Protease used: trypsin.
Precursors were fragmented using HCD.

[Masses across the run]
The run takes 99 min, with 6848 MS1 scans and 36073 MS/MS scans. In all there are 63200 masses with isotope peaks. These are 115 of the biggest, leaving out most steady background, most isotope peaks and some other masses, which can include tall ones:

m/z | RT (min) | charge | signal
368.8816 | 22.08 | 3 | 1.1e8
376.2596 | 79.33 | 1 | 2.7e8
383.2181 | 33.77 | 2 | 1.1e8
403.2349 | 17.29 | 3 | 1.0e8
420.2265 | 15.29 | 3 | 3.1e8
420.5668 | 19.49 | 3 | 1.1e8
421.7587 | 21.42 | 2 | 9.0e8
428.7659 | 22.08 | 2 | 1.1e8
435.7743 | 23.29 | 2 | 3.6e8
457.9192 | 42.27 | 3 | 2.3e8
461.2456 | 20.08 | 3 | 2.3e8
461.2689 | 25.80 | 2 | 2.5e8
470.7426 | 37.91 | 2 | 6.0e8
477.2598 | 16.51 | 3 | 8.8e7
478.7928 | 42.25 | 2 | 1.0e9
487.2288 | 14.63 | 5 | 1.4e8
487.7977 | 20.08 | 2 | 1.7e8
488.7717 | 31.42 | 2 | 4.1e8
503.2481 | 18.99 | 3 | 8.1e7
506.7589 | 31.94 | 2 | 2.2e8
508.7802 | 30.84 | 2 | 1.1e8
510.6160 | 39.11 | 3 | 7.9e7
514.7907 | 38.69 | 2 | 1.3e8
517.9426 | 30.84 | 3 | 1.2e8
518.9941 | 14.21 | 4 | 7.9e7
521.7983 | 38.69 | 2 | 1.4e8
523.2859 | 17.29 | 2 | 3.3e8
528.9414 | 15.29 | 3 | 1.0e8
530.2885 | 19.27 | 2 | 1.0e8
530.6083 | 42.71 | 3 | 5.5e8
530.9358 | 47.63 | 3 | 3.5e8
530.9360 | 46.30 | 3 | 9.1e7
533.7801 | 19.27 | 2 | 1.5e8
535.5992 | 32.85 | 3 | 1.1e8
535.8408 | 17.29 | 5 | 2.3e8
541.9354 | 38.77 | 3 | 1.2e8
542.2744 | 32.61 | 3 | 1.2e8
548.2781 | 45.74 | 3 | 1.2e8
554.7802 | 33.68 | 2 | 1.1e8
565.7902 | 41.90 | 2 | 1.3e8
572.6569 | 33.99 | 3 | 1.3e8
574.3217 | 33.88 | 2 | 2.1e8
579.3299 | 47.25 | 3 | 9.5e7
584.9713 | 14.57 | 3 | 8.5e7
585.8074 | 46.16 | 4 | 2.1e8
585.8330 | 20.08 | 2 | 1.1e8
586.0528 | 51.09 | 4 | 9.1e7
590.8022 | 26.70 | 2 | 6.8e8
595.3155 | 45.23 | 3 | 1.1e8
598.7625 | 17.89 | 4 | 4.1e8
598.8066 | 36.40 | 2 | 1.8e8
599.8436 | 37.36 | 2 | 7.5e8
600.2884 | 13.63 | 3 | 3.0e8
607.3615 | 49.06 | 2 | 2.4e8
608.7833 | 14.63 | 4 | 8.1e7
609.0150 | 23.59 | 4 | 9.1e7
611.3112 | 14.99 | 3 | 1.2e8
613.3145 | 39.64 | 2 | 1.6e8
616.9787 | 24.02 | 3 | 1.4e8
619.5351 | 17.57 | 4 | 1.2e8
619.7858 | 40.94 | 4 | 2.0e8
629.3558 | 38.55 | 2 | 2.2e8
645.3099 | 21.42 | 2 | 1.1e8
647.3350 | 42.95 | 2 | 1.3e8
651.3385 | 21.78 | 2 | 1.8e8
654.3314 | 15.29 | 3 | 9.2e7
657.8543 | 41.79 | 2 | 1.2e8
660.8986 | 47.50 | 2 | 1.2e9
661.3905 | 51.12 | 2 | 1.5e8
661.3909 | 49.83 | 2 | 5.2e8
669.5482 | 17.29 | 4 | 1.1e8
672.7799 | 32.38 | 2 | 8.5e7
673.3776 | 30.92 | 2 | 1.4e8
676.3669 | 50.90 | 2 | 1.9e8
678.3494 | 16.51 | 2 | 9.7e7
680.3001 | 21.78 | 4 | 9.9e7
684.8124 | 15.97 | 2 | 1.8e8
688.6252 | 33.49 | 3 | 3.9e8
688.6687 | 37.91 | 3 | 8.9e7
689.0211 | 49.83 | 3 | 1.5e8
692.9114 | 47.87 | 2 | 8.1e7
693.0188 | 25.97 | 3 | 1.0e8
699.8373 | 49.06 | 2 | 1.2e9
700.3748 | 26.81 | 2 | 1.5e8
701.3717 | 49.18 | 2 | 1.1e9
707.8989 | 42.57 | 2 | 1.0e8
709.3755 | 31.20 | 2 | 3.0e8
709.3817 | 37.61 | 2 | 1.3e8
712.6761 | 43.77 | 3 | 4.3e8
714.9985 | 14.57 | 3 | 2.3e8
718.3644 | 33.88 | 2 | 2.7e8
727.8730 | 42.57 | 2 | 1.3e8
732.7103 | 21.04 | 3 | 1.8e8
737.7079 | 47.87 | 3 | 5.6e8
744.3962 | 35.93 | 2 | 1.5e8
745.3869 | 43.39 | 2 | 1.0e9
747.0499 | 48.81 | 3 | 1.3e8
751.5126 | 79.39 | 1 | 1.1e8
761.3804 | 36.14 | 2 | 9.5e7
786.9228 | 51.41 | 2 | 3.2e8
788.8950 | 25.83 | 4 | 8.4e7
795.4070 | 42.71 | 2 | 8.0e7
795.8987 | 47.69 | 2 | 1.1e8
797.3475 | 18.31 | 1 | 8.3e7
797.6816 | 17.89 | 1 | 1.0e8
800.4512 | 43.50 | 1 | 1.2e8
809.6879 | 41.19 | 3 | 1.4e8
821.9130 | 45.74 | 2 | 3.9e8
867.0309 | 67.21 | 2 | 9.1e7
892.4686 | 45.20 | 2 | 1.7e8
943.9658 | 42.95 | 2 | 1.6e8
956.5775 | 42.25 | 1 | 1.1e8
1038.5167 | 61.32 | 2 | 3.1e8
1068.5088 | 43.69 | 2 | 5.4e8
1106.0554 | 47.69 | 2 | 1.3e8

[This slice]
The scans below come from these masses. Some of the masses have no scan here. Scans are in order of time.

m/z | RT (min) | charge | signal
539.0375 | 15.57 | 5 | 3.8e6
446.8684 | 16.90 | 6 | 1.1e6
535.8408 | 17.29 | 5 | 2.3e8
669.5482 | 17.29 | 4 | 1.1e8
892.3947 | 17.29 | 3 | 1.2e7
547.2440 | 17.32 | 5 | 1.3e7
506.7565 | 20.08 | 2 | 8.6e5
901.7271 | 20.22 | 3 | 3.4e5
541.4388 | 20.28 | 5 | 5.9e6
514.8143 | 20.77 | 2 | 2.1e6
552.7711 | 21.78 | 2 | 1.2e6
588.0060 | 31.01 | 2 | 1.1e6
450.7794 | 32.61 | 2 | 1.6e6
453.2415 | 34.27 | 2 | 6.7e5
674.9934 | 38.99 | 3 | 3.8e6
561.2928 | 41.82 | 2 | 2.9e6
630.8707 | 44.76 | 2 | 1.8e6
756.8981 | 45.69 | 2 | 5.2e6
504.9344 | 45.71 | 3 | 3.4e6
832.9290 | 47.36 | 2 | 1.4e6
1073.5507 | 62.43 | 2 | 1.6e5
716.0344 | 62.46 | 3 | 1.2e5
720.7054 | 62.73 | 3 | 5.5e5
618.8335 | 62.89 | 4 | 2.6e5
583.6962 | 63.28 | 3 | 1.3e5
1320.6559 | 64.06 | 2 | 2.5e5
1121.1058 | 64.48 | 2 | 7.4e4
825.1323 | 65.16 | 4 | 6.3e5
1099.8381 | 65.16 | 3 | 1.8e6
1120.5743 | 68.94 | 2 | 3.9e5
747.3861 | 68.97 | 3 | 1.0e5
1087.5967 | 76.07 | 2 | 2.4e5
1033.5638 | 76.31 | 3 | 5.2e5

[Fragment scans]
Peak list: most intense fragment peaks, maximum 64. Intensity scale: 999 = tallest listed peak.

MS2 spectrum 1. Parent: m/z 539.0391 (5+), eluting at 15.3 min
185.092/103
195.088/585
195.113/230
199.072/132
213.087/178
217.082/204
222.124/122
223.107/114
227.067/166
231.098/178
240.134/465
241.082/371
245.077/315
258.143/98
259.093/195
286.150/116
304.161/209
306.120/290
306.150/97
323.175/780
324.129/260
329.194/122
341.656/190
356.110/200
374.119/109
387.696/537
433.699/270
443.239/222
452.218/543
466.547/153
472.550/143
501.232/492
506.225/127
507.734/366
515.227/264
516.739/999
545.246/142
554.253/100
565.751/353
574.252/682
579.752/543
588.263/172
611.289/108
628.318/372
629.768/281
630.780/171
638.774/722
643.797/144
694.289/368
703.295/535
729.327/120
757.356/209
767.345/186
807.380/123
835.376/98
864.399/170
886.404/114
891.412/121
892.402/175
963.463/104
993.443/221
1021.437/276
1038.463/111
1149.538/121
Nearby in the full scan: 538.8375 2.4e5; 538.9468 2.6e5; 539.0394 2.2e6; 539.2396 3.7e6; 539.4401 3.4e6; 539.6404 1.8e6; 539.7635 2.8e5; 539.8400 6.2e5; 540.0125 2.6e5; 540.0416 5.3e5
Peptide matches: {"HGEW[Oxidation]RPSYEKEEDEEEGQRER": "70%"}
Explained peaks: 516.739 is y8++, 323.175 is y5++, 638.774 is y10++, 574.252 is y9++, 195.088 is b2+, 452.218 is y7++, 579.752 is b9++, 387.696 is y6++, 703.295 is y11++, 240.134 is internal-EK-H2O, 628.318 is y5-NH3+, 241.082 is internal-EE-H2O, 694.289 is y11-H2O++, 507.734 is y8-H2O++, 245.077 is internal-ED, 306.120 is b3-H2O+, 629.768 is y10-H2O++, 433.699 is b7++, 515.227 is b8++, 324.129 is b3+, 443.239 is y3-NH3+, 757.356 is y6-NH3+, 304.161 is y2+, 217.082 is internal-ED-CO, 356.110 is internal-EED-H2O, 259.093 is internal-EE, 341.656 is b5++, 767.345 is y12++, 231.098 is internal-EE-CO, 227.067 is internal-ED-H2O, 643.797 is b10++, 472.550 is b11+++, 545.246 is internal-GEW[Oxidation]R, 506.225 is b8-H2O++, 222.124 is y3-NH3++, 286.150 is y2-H2O+, 886.404 is y7-NH3+, 374.119 is internal-EED, 185.092 is internal-PS, 258.143 is internal-EK

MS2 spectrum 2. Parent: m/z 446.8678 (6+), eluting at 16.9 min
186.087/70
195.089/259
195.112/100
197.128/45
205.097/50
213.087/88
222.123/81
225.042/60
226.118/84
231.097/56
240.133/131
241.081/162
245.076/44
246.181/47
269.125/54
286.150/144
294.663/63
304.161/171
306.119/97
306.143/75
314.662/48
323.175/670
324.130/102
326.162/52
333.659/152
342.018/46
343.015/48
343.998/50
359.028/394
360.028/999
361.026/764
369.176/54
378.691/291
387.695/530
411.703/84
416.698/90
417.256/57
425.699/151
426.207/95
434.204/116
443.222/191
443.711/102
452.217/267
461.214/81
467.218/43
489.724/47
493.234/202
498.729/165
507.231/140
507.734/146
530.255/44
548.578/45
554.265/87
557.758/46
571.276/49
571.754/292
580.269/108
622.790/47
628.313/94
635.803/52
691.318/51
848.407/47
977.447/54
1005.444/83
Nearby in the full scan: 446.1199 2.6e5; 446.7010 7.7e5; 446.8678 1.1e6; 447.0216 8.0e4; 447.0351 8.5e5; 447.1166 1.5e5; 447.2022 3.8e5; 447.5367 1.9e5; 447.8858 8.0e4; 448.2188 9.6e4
Peptide matches: {"HGEWRPSYEKEEDEEEGQRER selected as M+1": "99%"}
Explained peaks: 323.175 is y5++, 387.695 is y6++, 571.754 is b9++, 378.691 is y6-H2O++, 452.217 is y7++, 195.089 is b2+, 304.161 is y2+, 333.659 is b5++, 425.699 is b7++, 507.734 is y8-H2O++, 286.150 is y2-H2O+, 507.231 is b8++, 324.130 is b3+, 306.119 is b3-H2O+, 628.313 is y5-NH3+, 416.698 is b7-H2O++, 1005.444 is y16++, 222.123 is y3-NH3++, 186.087 is internal-GQ, 294.663 is y4++, 635.803 is b10++, 691.318 is b11-H2O++, 314.662 is y5-NH3++, 548.578 is b13+++, 245.076 is internal-ED, 467.218 is b11+++

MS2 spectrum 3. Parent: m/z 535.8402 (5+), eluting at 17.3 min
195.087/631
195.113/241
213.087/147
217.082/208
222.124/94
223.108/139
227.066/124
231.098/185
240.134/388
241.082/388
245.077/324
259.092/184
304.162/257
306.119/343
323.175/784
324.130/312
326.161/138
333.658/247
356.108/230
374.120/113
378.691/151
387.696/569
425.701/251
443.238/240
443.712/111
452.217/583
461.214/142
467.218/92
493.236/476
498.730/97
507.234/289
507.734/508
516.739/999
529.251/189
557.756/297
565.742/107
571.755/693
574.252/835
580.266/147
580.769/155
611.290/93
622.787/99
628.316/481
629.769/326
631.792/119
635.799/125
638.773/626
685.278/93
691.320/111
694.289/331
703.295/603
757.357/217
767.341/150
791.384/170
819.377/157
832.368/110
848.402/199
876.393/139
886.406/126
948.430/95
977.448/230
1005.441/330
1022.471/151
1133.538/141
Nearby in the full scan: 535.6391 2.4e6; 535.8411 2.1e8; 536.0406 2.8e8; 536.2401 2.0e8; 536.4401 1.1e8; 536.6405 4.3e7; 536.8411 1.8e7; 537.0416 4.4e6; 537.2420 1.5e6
Peptide matches: {"HGEWRPSYEKEEDEEEGQRER": "99%"}
Explained peaks: 516.739 is y8++, 574.252 is y9++, 323.175 is y5++, 571.755 is b9++, 195.087 is b2+, 638.773 is y10++, 703.295 is y11++, 452.217 is y7++, 387.696 is y6++, 507.734 is y8-H2O++, 628.316 is y5-NH3+, 241.082 is internal-EE-H2O, 306.119 is b3-H2O+, 694.289 is y11-H2O++, 1005.441 is y16++, 629.769 is y10-H2O++, 245.077 is internal-ED, 324.130 is b3+, 507.234 is b8++, 304.162 is y2+, 425.701 is b7++, 333.658 is b5++, 443.238 is y3-NH3+, 356.108 is internal-EED-H2O, 757.357 is y6-NH3+, 217.082 is internal-ED-CO, 529.251 is internal-GEWR, 231.098 is internal-EE-CO, 259.092 is internal-EE, 378.691 is y6-H2O++, 767.341 is y12++, 886.406 is y7-NH3+, 635.799 is b10++, 227.066 is internal-ED-H2O, 374.120 is internal-EED, 691.320 is b11-H2O++, 565.742 is y9-NH3++, 222.124 is y3-NH3++, 467.218 is b11+++

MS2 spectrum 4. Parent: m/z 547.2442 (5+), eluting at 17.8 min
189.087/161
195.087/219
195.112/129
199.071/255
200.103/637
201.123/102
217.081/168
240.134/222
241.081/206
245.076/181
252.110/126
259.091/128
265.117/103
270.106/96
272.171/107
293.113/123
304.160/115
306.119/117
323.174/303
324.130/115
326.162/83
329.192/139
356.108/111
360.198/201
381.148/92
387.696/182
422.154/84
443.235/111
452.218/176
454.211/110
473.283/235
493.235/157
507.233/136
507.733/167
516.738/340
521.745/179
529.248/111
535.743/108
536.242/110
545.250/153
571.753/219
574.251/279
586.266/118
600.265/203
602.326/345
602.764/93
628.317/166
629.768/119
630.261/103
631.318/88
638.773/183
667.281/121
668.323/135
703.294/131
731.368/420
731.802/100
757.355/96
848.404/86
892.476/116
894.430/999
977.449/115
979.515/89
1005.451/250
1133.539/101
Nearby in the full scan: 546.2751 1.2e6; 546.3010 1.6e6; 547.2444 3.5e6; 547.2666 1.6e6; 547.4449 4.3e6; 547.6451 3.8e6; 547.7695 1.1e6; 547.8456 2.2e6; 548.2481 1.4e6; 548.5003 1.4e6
Relative to scan 3, this peptide measures about 57.02 Da heavier. The peaks in common include scan 3's y2+, y5++, y6++, y7++, y8++, y9++, y10++ and y11++. Shifted by that mass, divided by the ion's charge: scan 3's b2+ to 252.110, b3+ to 381.148, b7++ to 454.211, b8++ to 535.743, b9++ to 600.265.
Peptide matches: {"[Carbamidomethyl]-HGEWRPSYEKEEDEEEGQRER": "65%", "H[Carbamidomethyl]GEWRPSYEKEEDEEEGQRER": "10%"}
The fragments leave the site open.
Explained peaks, taking the likeliest candidate: 516.738 is y8++, 323.174 is y5++, 574.251 is y9++, 195.087 is b1+, 600.265 is b9++, 638.773 is y10++, 387.696 is y6++, 452.218 is y7++, 507.733 is y8-H2O++, 628.317 is y5-NH3+, 703.294 is y11++, 252.110 is b2+, 629.768 is y10-H2O++, 304.160 is y2+, 529.248 is internal-GEWR, 443.235 is y3-NH3+, 536.242 is b8++ isotope, 454.211 is b7++, 535.743 is b8++, 630.261 is y10-NH3++, 757.355 is y6-NH3+, 381.148 is b3+

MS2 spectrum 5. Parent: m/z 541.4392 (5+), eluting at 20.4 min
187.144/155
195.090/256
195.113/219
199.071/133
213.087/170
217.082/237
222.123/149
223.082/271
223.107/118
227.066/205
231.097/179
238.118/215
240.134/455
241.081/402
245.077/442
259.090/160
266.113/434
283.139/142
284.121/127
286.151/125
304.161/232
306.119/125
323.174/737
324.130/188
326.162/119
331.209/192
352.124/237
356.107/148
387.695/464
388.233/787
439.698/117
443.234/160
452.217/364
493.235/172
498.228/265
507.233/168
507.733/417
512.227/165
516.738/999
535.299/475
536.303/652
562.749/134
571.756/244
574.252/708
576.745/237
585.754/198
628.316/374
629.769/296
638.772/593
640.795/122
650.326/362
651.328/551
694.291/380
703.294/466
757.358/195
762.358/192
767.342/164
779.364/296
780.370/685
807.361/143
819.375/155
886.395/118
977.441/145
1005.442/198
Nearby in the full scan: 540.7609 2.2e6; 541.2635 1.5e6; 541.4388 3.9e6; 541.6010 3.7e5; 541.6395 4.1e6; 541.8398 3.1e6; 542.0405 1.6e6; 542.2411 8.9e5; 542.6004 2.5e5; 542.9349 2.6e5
Compared with scan 3, this peptide measures about 27.99 Da heavier. Shared peaks include scan 3's y6++, y7++, y8++, y9++, y10++, y11++, y12++ and y16++. Moved by the same mass, divided by the ion's charge: scan 3's b2+ to 223.082, b3+ to 352.124, b7++ to 439.698, b9++ to 585.754.
Peptide matches: {"[Formyl]-HGEWRPSYEKEEDEEEGQRER": "90%"}
Explained peaks: 516.738 is y8++, 323.174 is y5++, 574.252 is y9++, 638.772 is y10++, 703.294 is y11++, 387.695 is y6++, 245.077 is internal-ED, 507.733 is y8-H2O++, 241.081 is internal-EE-H2O, 694.291 is y11-H2O++, 628.316 is y5-NH3+, 452.217 is y7++, 629.769 is y10-H2O++, 223.082 is b2+, 195.090 is a2+, 576.745 is b9-H2O++, 217.082 is internal-ED-CO, 352.124 is b3+, 304.161 is y2+, 227.066 is internal-ED-H2O, 585.754 is b9++, 1005.442 is y16++, 757.358 is y6-NH3+, 324.130 is a3+, 231.097 is internal-EE-CO, 512.227 is b8-H2O++, 767.342 is y12++, 443.234 is y3-NH3+, 259.090 is internal-EE, 222.123 is y3-NH3++, 286.151 is y2-H2O+, 640.795 is b10-H2O++, 886.395 is y7-NH3+, 439.698 is b7++

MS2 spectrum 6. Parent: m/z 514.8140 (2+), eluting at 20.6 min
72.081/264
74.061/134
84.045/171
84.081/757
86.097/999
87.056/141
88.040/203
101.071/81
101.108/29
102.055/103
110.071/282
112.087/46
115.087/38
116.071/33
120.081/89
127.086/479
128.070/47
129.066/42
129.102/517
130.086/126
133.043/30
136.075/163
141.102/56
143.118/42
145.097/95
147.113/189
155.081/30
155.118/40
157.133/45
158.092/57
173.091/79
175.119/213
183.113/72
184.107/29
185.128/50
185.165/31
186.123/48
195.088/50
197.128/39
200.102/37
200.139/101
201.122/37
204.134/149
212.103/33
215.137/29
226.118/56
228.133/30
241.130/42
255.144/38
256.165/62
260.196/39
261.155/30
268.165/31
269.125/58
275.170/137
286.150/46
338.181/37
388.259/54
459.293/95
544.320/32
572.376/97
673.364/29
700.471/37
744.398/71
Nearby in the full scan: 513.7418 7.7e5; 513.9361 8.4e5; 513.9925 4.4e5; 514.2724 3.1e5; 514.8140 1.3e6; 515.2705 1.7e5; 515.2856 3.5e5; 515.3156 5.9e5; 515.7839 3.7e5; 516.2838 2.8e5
Peptide matches: unidentified

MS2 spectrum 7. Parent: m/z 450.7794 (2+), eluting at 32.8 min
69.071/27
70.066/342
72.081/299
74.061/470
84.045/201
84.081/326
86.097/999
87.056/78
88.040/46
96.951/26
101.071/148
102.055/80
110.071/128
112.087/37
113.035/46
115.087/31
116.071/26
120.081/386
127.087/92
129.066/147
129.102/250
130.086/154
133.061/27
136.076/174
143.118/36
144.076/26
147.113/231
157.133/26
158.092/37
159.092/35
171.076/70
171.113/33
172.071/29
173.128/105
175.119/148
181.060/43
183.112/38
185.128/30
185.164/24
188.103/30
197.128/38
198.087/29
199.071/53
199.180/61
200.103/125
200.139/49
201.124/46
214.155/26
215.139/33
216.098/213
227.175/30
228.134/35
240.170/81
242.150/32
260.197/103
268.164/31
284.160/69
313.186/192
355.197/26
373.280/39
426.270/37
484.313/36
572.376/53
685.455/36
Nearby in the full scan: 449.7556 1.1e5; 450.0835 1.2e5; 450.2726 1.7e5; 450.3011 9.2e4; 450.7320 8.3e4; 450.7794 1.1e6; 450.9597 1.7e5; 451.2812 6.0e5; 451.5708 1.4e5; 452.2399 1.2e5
Peptide matches: {"TNLAQLIK": "98%"}
Explained peaks: 86.097 is Imm-L/I, 74.061 is a1+, 84.081 is Imm-K-NH3, 129.102 is y1-H2O+, 147.113 is y1+, 216.098 is b2+, 84.045 is Imm-Q-NH3, 313.186 is internal-LAQ, 130.086 is y1-NH3+, 101.071 is Imm-Q, 260.197 is y2+, 87.056 is Imm-N, 572.376 is y5+, 199.071 is b2-NH3+, 373.280 is y3+, 426.270 is internal-LAQL, 484.313 is y4-NH3+, 685.455 is y6+, 188.103 is a2+, 198.087 is b2-H2O+

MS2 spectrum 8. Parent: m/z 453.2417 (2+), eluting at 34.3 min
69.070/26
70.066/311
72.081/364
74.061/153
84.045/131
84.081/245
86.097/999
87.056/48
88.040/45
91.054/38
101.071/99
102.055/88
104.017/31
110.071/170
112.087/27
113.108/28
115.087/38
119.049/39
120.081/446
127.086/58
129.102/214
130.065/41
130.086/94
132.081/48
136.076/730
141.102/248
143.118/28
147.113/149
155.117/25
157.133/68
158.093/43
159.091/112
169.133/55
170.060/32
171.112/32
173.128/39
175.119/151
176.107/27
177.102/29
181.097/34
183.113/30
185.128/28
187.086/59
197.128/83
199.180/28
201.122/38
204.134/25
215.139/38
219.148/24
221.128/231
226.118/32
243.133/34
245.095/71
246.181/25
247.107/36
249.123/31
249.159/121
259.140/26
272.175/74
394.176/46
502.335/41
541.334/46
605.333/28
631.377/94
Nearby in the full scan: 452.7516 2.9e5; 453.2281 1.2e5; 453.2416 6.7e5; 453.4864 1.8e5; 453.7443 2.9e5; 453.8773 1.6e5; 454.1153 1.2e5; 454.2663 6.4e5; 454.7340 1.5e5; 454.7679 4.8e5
Peptide matches: {"TFYTFVK": "80%"}
Explained peaks: 136.076 is Imm-Y, 120.081 is Imm-F, 72.081 is Imm-V, 84.081 is Imm-K-NH3, 221.128 is a2+, 129.102 is y1-H2O+, 74.061 is a1+, 147.113 is y1+, 130.086 is y1-NH3+, 394.176 is b3-H2O+, 249.123 is b2+, 246.181 is y2+

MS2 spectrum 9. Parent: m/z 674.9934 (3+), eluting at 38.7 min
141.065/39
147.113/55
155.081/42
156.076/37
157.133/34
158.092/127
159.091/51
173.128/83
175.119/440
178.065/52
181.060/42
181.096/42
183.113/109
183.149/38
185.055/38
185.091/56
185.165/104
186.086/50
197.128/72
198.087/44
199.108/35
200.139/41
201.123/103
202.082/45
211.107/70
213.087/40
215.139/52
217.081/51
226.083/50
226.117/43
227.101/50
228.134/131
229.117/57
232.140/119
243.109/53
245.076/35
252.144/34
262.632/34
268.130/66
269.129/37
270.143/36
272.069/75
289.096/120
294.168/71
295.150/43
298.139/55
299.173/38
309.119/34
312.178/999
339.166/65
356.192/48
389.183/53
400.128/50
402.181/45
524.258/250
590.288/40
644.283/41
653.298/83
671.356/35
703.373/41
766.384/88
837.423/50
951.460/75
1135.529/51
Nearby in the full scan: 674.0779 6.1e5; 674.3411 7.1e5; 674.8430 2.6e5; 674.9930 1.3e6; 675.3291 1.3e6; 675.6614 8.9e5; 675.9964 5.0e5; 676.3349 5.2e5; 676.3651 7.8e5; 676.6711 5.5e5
Peptide matches: {"LNQC[Carbamidomethyl]QLDSINALEPDHR": "99%"}
Explained peaks: 312.178 is y2+, 175.119 is y1+, 524.258 is y4+, 228.134 is b2+, 158.092 is y1-NH3+, 289.096 is internal-QC[Carbamidomethyl], 183.113 is internal-SI-H2O, 201.123 is internal-SI, 766.384 is y6+, 173.128 is internal-SI-CO, 653.298 is y5+, 951.460 is y8+, 294.168 is y2-H2O+, 211.107 is b2-NH3+, 339.166 is b3-NH3+, 229.117 is internal-LD, 185.091 is internal-PD-CO, 243.109 is internal-NQ, 227.101 is internal-EP, 186.086 is internal-NA, 837.423 is y7+, 356.192 is b3+, 402.181 is internal-C[Carbamidomethyl]QL, 295.150 is y2-NH3+, 200.139 is a2+, 644.283 is b5+, 213.087 is internal-PD, 299.173 is internal-INA, 199.108 is internal-EP-CO, 262.632 is y4++

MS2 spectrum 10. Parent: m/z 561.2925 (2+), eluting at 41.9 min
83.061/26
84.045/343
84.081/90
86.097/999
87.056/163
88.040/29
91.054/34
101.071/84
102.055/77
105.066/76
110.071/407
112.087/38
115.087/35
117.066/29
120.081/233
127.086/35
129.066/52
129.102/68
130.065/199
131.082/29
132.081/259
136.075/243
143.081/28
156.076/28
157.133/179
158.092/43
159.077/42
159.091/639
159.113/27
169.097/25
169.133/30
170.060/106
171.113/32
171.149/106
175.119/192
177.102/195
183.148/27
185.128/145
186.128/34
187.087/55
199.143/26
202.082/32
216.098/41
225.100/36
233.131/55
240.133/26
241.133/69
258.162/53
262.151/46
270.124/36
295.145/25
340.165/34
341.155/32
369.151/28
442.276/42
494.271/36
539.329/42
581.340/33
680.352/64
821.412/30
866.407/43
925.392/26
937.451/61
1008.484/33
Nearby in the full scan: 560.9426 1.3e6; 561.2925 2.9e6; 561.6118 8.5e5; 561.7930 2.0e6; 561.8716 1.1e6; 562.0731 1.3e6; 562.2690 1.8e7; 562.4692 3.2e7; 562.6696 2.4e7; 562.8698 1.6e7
Peptide matches: {"LAAGEWFTAR": "99%"}
Explained peaks: 86.097 is Imm-L/I, 159.091 is Imm-W, 84.045 is Imm-E-H2O, 120.081 is Imm-F, 175.119 is y1+, 157.133 is a2+, 185.128 is b2+, 101.071 is internal-AG-CO, 102.055 is Imm-E, 680.352 is y5+, 937.451 is y8+, 129.066 is internal-AG, 866.407 is y7+, 158.092 is y1-NH3+, 112.087 is Imm-R-NH3, 494.271 is y4+, 115.087 is internal-AA-CO, 1008.484 is y9+, 143.081 is internal-AA

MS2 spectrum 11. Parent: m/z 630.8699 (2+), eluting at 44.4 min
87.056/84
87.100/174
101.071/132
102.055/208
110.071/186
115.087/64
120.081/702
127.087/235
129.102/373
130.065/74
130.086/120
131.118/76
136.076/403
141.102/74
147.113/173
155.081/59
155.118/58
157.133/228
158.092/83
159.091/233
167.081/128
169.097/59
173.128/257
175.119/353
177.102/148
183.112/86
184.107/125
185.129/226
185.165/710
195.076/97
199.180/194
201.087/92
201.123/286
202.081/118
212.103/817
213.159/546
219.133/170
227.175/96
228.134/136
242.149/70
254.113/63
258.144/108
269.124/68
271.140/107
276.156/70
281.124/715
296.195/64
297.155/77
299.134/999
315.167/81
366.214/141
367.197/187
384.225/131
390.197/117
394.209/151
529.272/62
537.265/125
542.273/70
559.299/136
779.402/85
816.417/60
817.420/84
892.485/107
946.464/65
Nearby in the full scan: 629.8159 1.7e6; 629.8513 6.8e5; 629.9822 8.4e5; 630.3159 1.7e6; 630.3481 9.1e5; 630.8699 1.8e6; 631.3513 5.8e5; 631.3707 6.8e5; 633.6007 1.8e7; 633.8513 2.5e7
Peptide matches: no peptide assigned

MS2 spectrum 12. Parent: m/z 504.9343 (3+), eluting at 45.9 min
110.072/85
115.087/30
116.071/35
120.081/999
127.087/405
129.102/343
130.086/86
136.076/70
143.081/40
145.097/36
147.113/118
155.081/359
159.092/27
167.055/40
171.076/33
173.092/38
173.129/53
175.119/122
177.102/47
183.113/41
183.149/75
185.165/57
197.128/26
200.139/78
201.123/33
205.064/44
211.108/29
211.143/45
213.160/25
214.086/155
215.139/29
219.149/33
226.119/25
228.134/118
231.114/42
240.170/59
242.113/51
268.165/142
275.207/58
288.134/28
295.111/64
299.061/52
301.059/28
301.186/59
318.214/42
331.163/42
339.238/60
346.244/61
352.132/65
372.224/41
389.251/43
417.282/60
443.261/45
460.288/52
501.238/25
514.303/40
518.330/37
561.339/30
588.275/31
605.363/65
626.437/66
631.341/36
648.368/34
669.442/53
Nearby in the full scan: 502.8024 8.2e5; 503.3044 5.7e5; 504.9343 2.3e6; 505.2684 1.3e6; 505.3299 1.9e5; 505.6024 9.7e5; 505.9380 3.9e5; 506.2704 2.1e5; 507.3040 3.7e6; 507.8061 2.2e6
Peptide matches: {"GPLVFM[Oxidation]GFSTAAK[Carbamyl]K": "90%"}
Explained peaks: 120.081 is Imm-F, 127.087 is a2+, 155.081 is b2+, 129.102 is y1-H2O+, 268.165 is b3+, 147.113 is y1+, 130.086 is y1-NH3+, 183.149 is internal-PL-CO, 352.132 is internal-FM[Oxidation]G, 295.111 is internal-FM[Oxidation], 301.186 is y2-NH3+, 240.170 is a3+, 185.165 is internal-LV-CO, 460.288 is y4+, 443.261 is y4-NH3+, 211.143 is internal-PL, 205.064 is internal-M[Oxidation]G, 389.251 is y3+, 331.163 is internal-STAA, 318.214 is y2+, 372.224 is y3-NH3+, 143.081 is internal-AA, 514.303 is b5+, 173.092 is internal-TA, 145.097 is internal-TA-CO, 631.341 is y6-NH3+, 648.368 is y6+, 561.339 is y5+, 115.087 is internal-AA-CO, 213.160 is internal-LV

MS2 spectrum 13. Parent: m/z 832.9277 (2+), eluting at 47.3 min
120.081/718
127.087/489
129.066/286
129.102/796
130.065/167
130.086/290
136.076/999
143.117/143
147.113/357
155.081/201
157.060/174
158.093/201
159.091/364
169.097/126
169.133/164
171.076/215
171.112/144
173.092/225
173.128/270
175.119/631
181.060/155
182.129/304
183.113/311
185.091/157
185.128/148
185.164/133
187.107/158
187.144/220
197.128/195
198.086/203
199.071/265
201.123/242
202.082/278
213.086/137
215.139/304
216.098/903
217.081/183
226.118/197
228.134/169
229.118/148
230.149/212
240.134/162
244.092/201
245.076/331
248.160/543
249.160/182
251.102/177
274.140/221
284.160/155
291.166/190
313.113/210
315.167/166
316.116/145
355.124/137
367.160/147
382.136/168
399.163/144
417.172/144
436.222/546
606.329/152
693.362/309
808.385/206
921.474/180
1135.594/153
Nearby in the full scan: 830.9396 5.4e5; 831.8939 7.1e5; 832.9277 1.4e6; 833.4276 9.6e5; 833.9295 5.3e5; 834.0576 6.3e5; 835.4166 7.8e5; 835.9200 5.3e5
Peptide matches: {"TNNSLTIIDSGIGMTK": "99%"}
Explained peaks: 216.098 is b2+, 129.102 is y1-H2O+, 436.222 is y4+, 248.160 is y2+, 147.113 is y1+, 693.362 is y7+, 130.086 is y1-NH3+, 199.071 is b2-NH3+, 230.149 is y2-H2O+, 313.113 is b3-NH3+, 808.385 is y8+, 198.086 is b2-H2O+, 921.474 is y9+, 228.134 is internal-GIG, 315.167 is internal-NSL, 1135.594 is y11+, 606.329 is y6+, 417.172 is b4+, 399.163 is b4-H2O+

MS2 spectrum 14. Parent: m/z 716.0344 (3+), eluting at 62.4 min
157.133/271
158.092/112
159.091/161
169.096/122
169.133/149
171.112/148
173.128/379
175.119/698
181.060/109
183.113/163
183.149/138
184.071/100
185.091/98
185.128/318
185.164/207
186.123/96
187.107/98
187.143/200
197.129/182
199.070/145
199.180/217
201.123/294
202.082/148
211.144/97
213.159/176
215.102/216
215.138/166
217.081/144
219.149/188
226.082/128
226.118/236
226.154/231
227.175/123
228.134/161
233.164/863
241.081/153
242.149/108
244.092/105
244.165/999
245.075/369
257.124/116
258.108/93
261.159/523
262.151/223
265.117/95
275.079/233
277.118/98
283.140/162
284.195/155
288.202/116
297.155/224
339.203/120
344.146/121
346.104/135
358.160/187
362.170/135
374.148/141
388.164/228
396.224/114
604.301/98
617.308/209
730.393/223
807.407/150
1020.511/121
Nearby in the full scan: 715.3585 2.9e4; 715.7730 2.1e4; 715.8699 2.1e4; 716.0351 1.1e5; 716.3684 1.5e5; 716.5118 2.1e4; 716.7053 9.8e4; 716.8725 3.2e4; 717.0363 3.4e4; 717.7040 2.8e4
Peptide matches: {"IFVDELGAQENSLINC[Carbamidomethyl]VPK": "90%"}
Explained peaks: 244.165 is y2+, 233.164 is a2+, 261.159 is b2+, 226.154 is y2-H2O+, 388.164 is internal-INC[Carbamidomethyl], 730.393 is y6+, 617.308 is y5+, 358.160 is internal-DEL, 374.148 is internal-NC[Carbamidomethyl]V, 362.170 is internal-FVD, 344.146 is internal-VDE, 257.124 is internal-GAQ, 242.149 is internal-LGA, 604.301 is b5+

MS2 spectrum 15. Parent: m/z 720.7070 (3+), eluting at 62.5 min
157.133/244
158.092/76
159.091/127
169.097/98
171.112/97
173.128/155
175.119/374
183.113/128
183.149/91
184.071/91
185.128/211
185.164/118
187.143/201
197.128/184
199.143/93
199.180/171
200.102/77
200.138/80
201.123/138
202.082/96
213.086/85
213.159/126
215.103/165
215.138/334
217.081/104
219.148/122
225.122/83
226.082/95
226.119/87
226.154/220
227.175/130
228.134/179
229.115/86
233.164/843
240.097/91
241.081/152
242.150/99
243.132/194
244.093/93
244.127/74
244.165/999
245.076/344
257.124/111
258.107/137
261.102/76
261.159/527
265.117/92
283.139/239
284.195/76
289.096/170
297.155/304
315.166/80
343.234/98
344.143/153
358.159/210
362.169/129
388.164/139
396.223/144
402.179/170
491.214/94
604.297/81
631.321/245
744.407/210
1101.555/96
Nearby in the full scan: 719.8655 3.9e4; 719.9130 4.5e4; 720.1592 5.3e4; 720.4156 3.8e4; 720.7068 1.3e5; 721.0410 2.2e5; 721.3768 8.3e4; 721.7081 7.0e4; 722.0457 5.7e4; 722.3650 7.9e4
Peptide matches: {"IFVDELGAQENSLINC[Propionamide]VPK": "40%"}
Explained peaks: 244.165 is y2+, 233.164 is a2+, 261.159 is b2+, 297.155 is internal-NSL-H2O, 631.321 is y5+, 226.154 is y2-H2O+, 744.407 is y6+, 358.159 is internal-DEL, 402.179 is internal-INC[Propionamide], 344.143 is internal-VDE, 388.164 is internal-NC[Propionamide]V, 362.169 is internal-FVD, 257.124 is internal-GAQ, 242.150 is internal-LGA, 343.234 is y3+, 491.214 is internal-FVDE, 604.297 is b5+, 315.166 is internal-NSL

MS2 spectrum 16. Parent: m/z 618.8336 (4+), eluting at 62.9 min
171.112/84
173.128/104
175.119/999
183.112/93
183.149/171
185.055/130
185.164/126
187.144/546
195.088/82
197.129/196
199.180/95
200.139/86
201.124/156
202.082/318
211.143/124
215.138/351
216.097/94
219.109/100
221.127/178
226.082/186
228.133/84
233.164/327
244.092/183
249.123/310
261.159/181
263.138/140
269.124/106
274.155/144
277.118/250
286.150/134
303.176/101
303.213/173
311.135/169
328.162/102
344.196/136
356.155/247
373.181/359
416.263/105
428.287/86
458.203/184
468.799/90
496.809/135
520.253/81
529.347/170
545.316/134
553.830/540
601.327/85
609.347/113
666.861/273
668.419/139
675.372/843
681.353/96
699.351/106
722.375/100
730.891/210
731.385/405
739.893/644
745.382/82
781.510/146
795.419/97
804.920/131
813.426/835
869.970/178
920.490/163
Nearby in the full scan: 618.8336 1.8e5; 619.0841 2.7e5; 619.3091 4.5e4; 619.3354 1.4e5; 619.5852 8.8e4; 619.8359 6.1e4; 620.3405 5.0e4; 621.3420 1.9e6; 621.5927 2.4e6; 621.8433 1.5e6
Peptide matches: {"SNK[Carbamyl]FLTLFENENGHIRLLQR": "90%"}
Explained peaks: 175.119 is y1+, 675.372 is y11++, 813.426 is y13++, 739.893 is y12++, 187.144 is internal-LT-CO, 553.830 is y9++, 731.385 is y12-NH3++, 373.181 is b3+, 215.138 is internal-LT, 233.164 is internal-FL-CO, 202.082 is b2+, 249.123 is internal-FE-CO, 666.861 is y11-NH3++, 277.118 is internal-FE, 356.155 is b3-NH3+, 730.891 is y12-H2O++, 197.129 is internal-LT-H2O, 226.082 is internal-EN-H2O, 244.092 is internal-EN, 261.159 is internal-FL, 869.970 is y14++, 529.347 is y4+, 920.490 is y15++, 781.510 is y6-NH3+, 668.419 is y5-NH3+, 496.809 is y8++, 286.150 is y2-NH3+, 545.316 is y9-NH3++, 804.920 is y13-NH3++, 185.055 is b2-NH3+, 609.347 is y10-H2O++, 416.263 is y3+, 303.176 is y2+, 216.097 is internal-EN-CO, 195.088 is internal-GH, 520.253 is b4+

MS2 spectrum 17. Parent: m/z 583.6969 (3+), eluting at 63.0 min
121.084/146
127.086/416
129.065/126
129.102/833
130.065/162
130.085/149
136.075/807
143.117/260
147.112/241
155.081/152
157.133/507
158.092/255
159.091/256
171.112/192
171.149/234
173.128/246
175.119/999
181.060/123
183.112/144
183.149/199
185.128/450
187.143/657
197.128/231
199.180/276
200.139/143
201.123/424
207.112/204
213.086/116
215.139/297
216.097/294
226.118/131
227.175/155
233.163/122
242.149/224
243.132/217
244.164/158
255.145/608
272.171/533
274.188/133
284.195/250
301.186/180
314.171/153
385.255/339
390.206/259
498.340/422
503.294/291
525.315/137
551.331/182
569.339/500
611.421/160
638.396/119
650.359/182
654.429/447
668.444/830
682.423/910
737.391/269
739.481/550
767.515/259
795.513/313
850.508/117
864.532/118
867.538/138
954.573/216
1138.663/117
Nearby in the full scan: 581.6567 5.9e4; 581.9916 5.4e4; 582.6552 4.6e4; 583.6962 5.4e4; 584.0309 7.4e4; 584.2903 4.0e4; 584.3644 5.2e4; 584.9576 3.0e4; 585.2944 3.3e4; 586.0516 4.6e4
Peptide matches: {"RPITTILSQAGLLLPR": "99%"}
Explained peaks: 175.119 is y1+, 682.423 is b6+, 668.444 is y6+, 255.145 is y2-NH3+, 739.481 is y7+, 272.171 is y2+, 569.339 is b5+, 654.429 is a6+, 498.340 is y4+, 385.255 is y3+, 795.513 is b7+, 767.515 is a7+, 158.092 is y1-NH3+, 284.195 is internal-GLL, 242.149 is internal-AGL, 954.573 is y9+, 551.331 is b5-H2O+, 611.421 is y5+, 867.538 is y8+, 864.532 is b8-H2O+, 1138.663 is b11+, 850.508 is y8-NH3+

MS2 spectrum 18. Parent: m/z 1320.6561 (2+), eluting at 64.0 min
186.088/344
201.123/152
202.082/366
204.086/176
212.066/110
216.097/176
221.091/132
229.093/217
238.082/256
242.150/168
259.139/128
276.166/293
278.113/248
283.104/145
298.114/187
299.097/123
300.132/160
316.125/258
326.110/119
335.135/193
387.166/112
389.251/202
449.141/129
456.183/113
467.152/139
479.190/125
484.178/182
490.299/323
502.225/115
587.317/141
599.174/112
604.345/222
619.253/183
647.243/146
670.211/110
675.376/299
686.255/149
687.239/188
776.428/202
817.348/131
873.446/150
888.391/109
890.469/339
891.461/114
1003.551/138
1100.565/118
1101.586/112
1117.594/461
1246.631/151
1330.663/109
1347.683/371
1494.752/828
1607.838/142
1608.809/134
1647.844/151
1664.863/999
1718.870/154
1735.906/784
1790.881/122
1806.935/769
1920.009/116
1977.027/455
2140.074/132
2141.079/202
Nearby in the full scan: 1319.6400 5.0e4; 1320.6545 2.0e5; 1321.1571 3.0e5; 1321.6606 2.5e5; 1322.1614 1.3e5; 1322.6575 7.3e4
Peptide matches: {"ANNSNYGLAAGIFTENLNTANTLTR": "99%"}
Explained peaks: 1664.863 is y15+, 1494.752 is y13+, 1735.906 is y16+, 1806.935 is y17+, 1117.594 is y10+, 1977.027 is y19+, 1347.683 is y12+, 202.082 is internal-NS, 186.088 is b2+, 890.469 is y8+, 490.299 is y4+, 675.376 is y6+, 276.166 is y2+, 316.125 is internal-NNS, 278.113 is internal-NY, 604.345 is y5+, 229.093 is internal-NN, 2141.079 is y20+ isotope, 776.428 is y7+, 389.251 is y3+, 335.135 is internal-NYG, 298.114 is internal-NNS-H2O, 484.178 is b5-NH3+, 216.097 is internal-NT, 242.150 is internal-GLA, 300.132 is b3+, 1718.870 is y16-NH3+, 1246.631 is y11+, 1647.844 is y15-NH3+, 873.446 is y8-NH3+, 647.243 is b6-NH3+, 283.104 is b3-NH3+, 1607.838 is y14+, 587.317 is y5-NH3+, 1003.551 is y9+, 2140.074 is y20+, 221.091 is internal-YG, 817.348 is b8-NH3+, 259.139 is y2-NH3+, 479.190 is internal-NSNY, 1100.565 is y10-NH3+, 1920.009 is y18+, 387.166 is b4+, 1330.663 is y12-NH3+, 888.391 is b9-NH3+

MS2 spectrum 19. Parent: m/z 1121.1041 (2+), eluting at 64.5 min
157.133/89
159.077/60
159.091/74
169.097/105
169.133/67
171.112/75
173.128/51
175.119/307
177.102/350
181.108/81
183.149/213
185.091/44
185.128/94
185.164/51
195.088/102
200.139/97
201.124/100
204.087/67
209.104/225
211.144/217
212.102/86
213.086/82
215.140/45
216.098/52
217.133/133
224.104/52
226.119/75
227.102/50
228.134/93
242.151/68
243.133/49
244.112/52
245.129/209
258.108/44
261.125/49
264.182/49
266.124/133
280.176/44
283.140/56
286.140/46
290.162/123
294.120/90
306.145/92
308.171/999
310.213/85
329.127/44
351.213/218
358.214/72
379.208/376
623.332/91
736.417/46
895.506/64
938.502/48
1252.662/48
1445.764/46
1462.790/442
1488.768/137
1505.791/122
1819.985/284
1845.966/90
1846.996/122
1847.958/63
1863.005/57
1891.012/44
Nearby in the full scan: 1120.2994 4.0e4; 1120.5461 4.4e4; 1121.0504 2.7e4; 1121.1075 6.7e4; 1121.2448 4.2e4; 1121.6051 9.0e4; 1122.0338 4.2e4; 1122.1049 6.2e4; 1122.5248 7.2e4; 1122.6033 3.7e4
Peptide matches: {"LGHAPFIPLVEESAFSSLK[Carbamyl]R": "35%"}
Explained peaks: 308.171 is b3+, 379.208 is b4+, 175.119 is y1+, 351.213 is a4+, 1488.768 is y13-NH3+, 266.124 is internal-GHA, 290.162 is b3-H2O+, 1505.791 is y13+, 306.145 is internal-SAF, 623.332 is b6+, 1845.966 is y16-NH3+, 310.213 is internal-PLV, 171.112 is b2+, 358.214 is internal-PFI, 1863.005 is y16+, 938.502 is y8+, 736.417 is b7+, 280.176 is a3+

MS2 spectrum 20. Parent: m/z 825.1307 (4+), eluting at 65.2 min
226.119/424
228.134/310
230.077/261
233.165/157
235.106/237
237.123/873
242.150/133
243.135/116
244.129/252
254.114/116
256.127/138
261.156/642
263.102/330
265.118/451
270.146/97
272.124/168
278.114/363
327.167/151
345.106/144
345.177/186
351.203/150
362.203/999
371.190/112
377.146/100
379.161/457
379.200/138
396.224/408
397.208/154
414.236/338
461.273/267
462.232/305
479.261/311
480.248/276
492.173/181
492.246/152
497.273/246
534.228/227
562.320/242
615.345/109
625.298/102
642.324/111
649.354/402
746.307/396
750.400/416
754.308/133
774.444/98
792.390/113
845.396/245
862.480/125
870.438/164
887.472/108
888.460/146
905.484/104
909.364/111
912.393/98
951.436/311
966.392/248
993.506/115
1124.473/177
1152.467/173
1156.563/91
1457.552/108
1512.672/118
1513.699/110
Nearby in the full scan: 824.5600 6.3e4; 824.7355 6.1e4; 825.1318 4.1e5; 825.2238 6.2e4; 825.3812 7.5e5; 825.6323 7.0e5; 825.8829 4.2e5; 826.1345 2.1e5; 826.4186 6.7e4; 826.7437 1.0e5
Peptide matches: {"ELK[Carbamyl]TYNIFDNDPDFRDDYGWTSTVTNK": "85%"}
Explained peaks: 362.203 is y3+, 261.156 is y2+, 379.161 is internal-TYN, 750.400 is y7+, 396.224 is b3-H2O+, 649.354 is y6+, 746.307 is internal-PDFRDD, 414.236 is b3+, 951.436 is y16++, 461.273 is y4+, 244.129 is y2-NH3+, 497.273 is b4-H2O+, 845.396 is y14++, 562.320 is y5+, 534.228 is internal-DFRD, 345.177 is y3-NH3+, 492.173 is internal-FDND, 397.208 is b3-NH3+, 492.246 is internal-TYNI, 345.106 is internal-DND, 243.135 is b2+, 993.506 is y9+, 792.390 is b6+, 887.472 is b7-H2O+, 905.484 is b7+, 377.146 is internal-FDN, 1156.563 is y10+

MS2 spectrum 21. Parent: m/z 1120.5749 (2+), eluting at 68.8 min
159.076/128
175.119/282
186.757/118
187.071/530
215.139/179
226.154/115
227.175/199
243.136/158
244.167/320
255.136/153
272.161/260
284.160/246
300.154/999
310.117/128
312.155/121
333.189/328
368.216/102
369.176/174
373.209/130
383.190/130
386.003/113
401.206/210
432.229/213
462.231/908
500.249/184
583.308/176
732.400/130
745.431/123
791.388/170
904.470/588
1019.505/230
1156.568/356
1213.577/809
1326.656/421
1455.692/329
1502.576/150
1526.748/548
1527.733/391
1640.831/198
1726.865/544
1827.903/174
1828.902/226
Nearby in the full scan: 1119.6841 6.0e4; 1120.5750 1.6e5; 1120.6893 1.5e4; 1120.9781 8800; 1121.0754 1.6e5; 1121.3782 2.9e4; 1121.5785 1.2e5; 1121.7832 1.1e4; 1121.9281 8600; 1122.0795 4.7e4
Peptide matches: {"GEILTSLAELGHDLTLDEASR": "99%"}
Explained peaks: 300.154 is b3+, 462.231 is y4+, 1213.577 is y11+, 904.470 is y8+, 1526.748 is y14+, 1726.865 is y16+, 187.071 is b2+, 1326.656 is y12+, 1156.568 is y10+, 1455.692 is y13+, 333.189 is y3+, 175.119 is y1+, 272.161 is a3+, 1019.505 is y9+, 1828.902 is y17+ isotope, 401.206 is internal-SLAE, 227.175 is internal-IL, 215.139 is internal-LT, 583.308 is b6-H2O+, 1827.903 is y17+, 791.388 is y7+, 243.136 is internal-EI, 373.209 is internal-TSLA, 159.076 is a2+, 310.117 is internal-GHD

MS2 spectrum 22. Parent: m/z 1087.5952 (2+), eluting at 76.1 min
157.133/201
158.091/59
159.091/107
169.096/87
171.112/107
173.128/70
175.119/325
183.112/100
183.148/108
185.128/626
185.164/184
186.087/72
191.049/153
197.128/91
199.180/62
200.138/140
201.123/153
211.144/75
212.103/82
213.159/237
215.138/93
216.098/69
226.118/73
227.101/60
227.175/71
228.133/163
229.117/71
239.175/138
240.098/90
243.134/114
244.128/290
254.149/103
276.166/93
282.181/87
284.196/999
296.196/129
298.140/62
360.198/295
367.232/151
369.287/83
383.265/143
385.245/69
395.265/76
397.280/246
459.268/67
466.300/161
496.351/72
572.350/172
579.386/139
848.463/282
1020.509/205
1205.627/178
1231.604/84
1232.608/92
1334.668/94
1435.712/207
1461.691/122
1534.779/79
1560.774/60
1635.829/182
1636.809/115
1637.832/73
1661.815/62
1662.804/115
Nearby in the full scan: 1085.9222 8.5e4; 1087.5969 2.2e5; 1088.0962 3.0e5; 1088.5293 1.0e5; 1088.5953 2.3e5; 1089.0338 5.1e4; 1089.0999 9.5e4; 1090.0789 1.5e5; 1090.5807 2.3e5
Peptide matches: not identified

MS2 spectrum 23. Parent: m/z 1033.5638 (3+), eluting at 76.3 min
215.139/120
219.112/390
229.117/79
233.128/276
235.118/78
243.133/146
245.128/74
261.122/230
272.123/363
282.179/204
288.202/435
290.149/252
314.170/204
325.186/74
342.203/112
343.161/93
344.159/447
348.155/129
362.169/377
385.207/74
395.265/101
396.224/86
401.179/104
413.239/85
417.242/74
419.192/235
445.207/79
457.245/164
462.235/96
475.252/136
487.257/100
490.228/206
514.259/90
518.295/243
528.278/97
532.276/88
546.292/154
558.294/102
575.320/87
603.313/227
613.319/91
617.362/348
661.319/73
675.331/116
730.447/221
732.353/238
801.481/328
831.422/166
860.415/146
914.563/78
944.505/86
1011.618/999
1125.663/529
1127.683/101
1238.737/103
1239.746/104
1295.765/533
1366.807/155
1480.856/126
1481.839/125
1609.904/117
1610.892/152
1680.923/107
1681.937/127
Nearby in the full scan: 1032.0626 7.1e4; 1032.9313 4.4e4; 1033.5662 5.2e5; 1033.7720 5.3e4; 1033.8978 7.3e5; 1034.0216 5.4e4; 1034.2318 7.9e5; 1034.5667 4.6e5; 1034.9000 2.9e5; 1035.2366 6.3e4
Peptide matches: {"AFAEALEVIPYTLAENAGLNPIAIVTELR": "99%"}
Explained peaks: 1011.618 is y9+, 1295.765 is y12+, 1125.663 is y10+, 344.159 is internal-PYT-H2O, 288.202 is y2+, 219.112 is b2+, 362.169 is internal-PYT, 272.123 is internal-AEA, 617.362 is y5+, 801.481 is y7+, 233.128 is internal-PY-CO, 290.149 is b3+, 518.295 is y4+, 732.353 is b7+, 419.192 is b4+, 261.122 is internal-PY, 603.313 is b6+, 730.447 is y6+, 490.228 is b5+, 282.179 is internal-PIA, 314.170 is internal-EAL, 831.422 is b8+, 1366.807 is y13+, 546.292 is internal-PYTLA, 243.133 is internal-LE, 475.252 is internal-IPYT, 348.155 is internal-FAE, 1681.937 is y16+ isotope, 1480.856 is y14+, 215.139 is internal-TL, 1609.904 is y15+, 675.331 is internal-PYTLAE, 342.203 is internal-LEV, 1680.923 is y16+, 1239.746 is y11+ isotope, 401.179 is b4-H2O+, 1238.737 is y11+, 395.265 is internal-PIAI, 462.235 is a5+, 575.320 is a6+, 944.505 is b9+, 396.224 is internal-NPIA, 413.239 is internal-ALEV, 229.117 is internal-EV, 914.563 is y8+, 325.186 is internal-LNP, 417.242 is y3+, 385.207 is internal-AEAL

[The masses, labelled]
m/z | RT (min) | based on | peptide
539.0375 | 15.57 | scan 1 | HGEW[Oxidation]RPSYEKEEDEEEGQRER (uncertain)
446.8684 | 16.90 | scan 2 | HGEWRPSYEKEEDEEEGQRER selected as M+1
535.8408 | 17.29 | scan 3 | HGEWRPSYEKEEDEEEGQRER
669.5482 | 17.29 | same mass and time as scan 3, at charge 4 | HGEWRPSYEKEEDEEEGQRER
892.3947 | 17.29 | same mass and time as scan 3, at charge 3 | HGEWRPSYEKEEDEEEGQRER
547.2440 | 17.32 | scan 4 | [Carbamidomethyl]-HGEWRPSYEKEEDEEEGQRER (uncertain)
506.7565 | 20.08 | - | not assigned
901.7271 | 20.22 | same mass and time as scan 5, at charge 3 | [Formyl]-HGEWRPSYEKEEDEEEGQRER
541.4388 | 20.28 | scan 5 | [Formyl]-HGEWRPSYEKEEDEEEGQRER
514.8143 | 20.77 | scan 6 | not assigned
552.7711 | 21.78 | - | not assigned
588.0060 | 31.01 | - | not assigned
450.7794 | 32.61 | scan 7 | TNLAQLIK
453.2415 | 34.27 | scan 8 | TFYTFVK (uncertain)
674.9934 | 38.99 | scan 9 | LNQC[Carbamidomethyl]QLDSINALEPDHR
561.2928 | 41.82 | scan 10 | LAAGEWFTAR
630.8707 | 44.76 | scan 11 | not assigned
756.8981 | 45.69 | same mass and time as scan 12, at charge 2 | GPLVFM[Oxidation]GFSTAAK[Carbamyl]K
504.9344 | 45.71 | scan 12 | GPLVFM[Oxidation]GFSTAAK[Carbamyl]K
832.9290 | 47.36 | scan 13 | TNNSLTIIDSGIGMTK
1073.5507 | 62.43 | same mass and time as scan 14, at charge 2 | IFVDELGAQENSLINC[Carbamidomethyl]VPK
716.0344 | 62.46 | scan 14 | IFVDELGAQENSLINC[Carbamidomethyl]VPK
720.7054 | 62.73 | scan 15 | IFVDELGAQENSLINC[Propionamide]VPK (only a guess)
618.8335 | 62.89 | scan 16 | SNK[Carbamyl]FLTLFENENGHIRLLQR
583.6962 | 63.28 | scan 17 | RPITTILSQAGLLLPR
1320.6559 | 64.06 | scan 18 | ANNSNYGLAAGIFTENLNTANTLTR
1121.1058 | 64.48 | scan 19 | LGHAPFIPLVEESAFSSLK[Carbamyl]R (only a guess)
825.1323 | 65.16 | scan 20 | ELK[Carbamyl]TYNIFDNDPDFRDDYGWTSTVTNK
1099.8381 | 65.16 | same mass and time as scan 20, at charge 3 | ELK[Carbamyl]TYNIFDNDPDFRDDYGWTSTVTNK
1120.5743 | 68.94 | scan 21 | GEILTSLAELGHDLTLDEASR
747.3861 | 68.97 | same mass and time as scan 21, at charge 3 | GEILTSLAELGHDLTLDEASR
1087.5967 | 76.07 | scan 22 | not assigned
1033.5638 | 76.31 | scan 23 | AFAEALEVIPYTLAENAGLNPIAIVTELR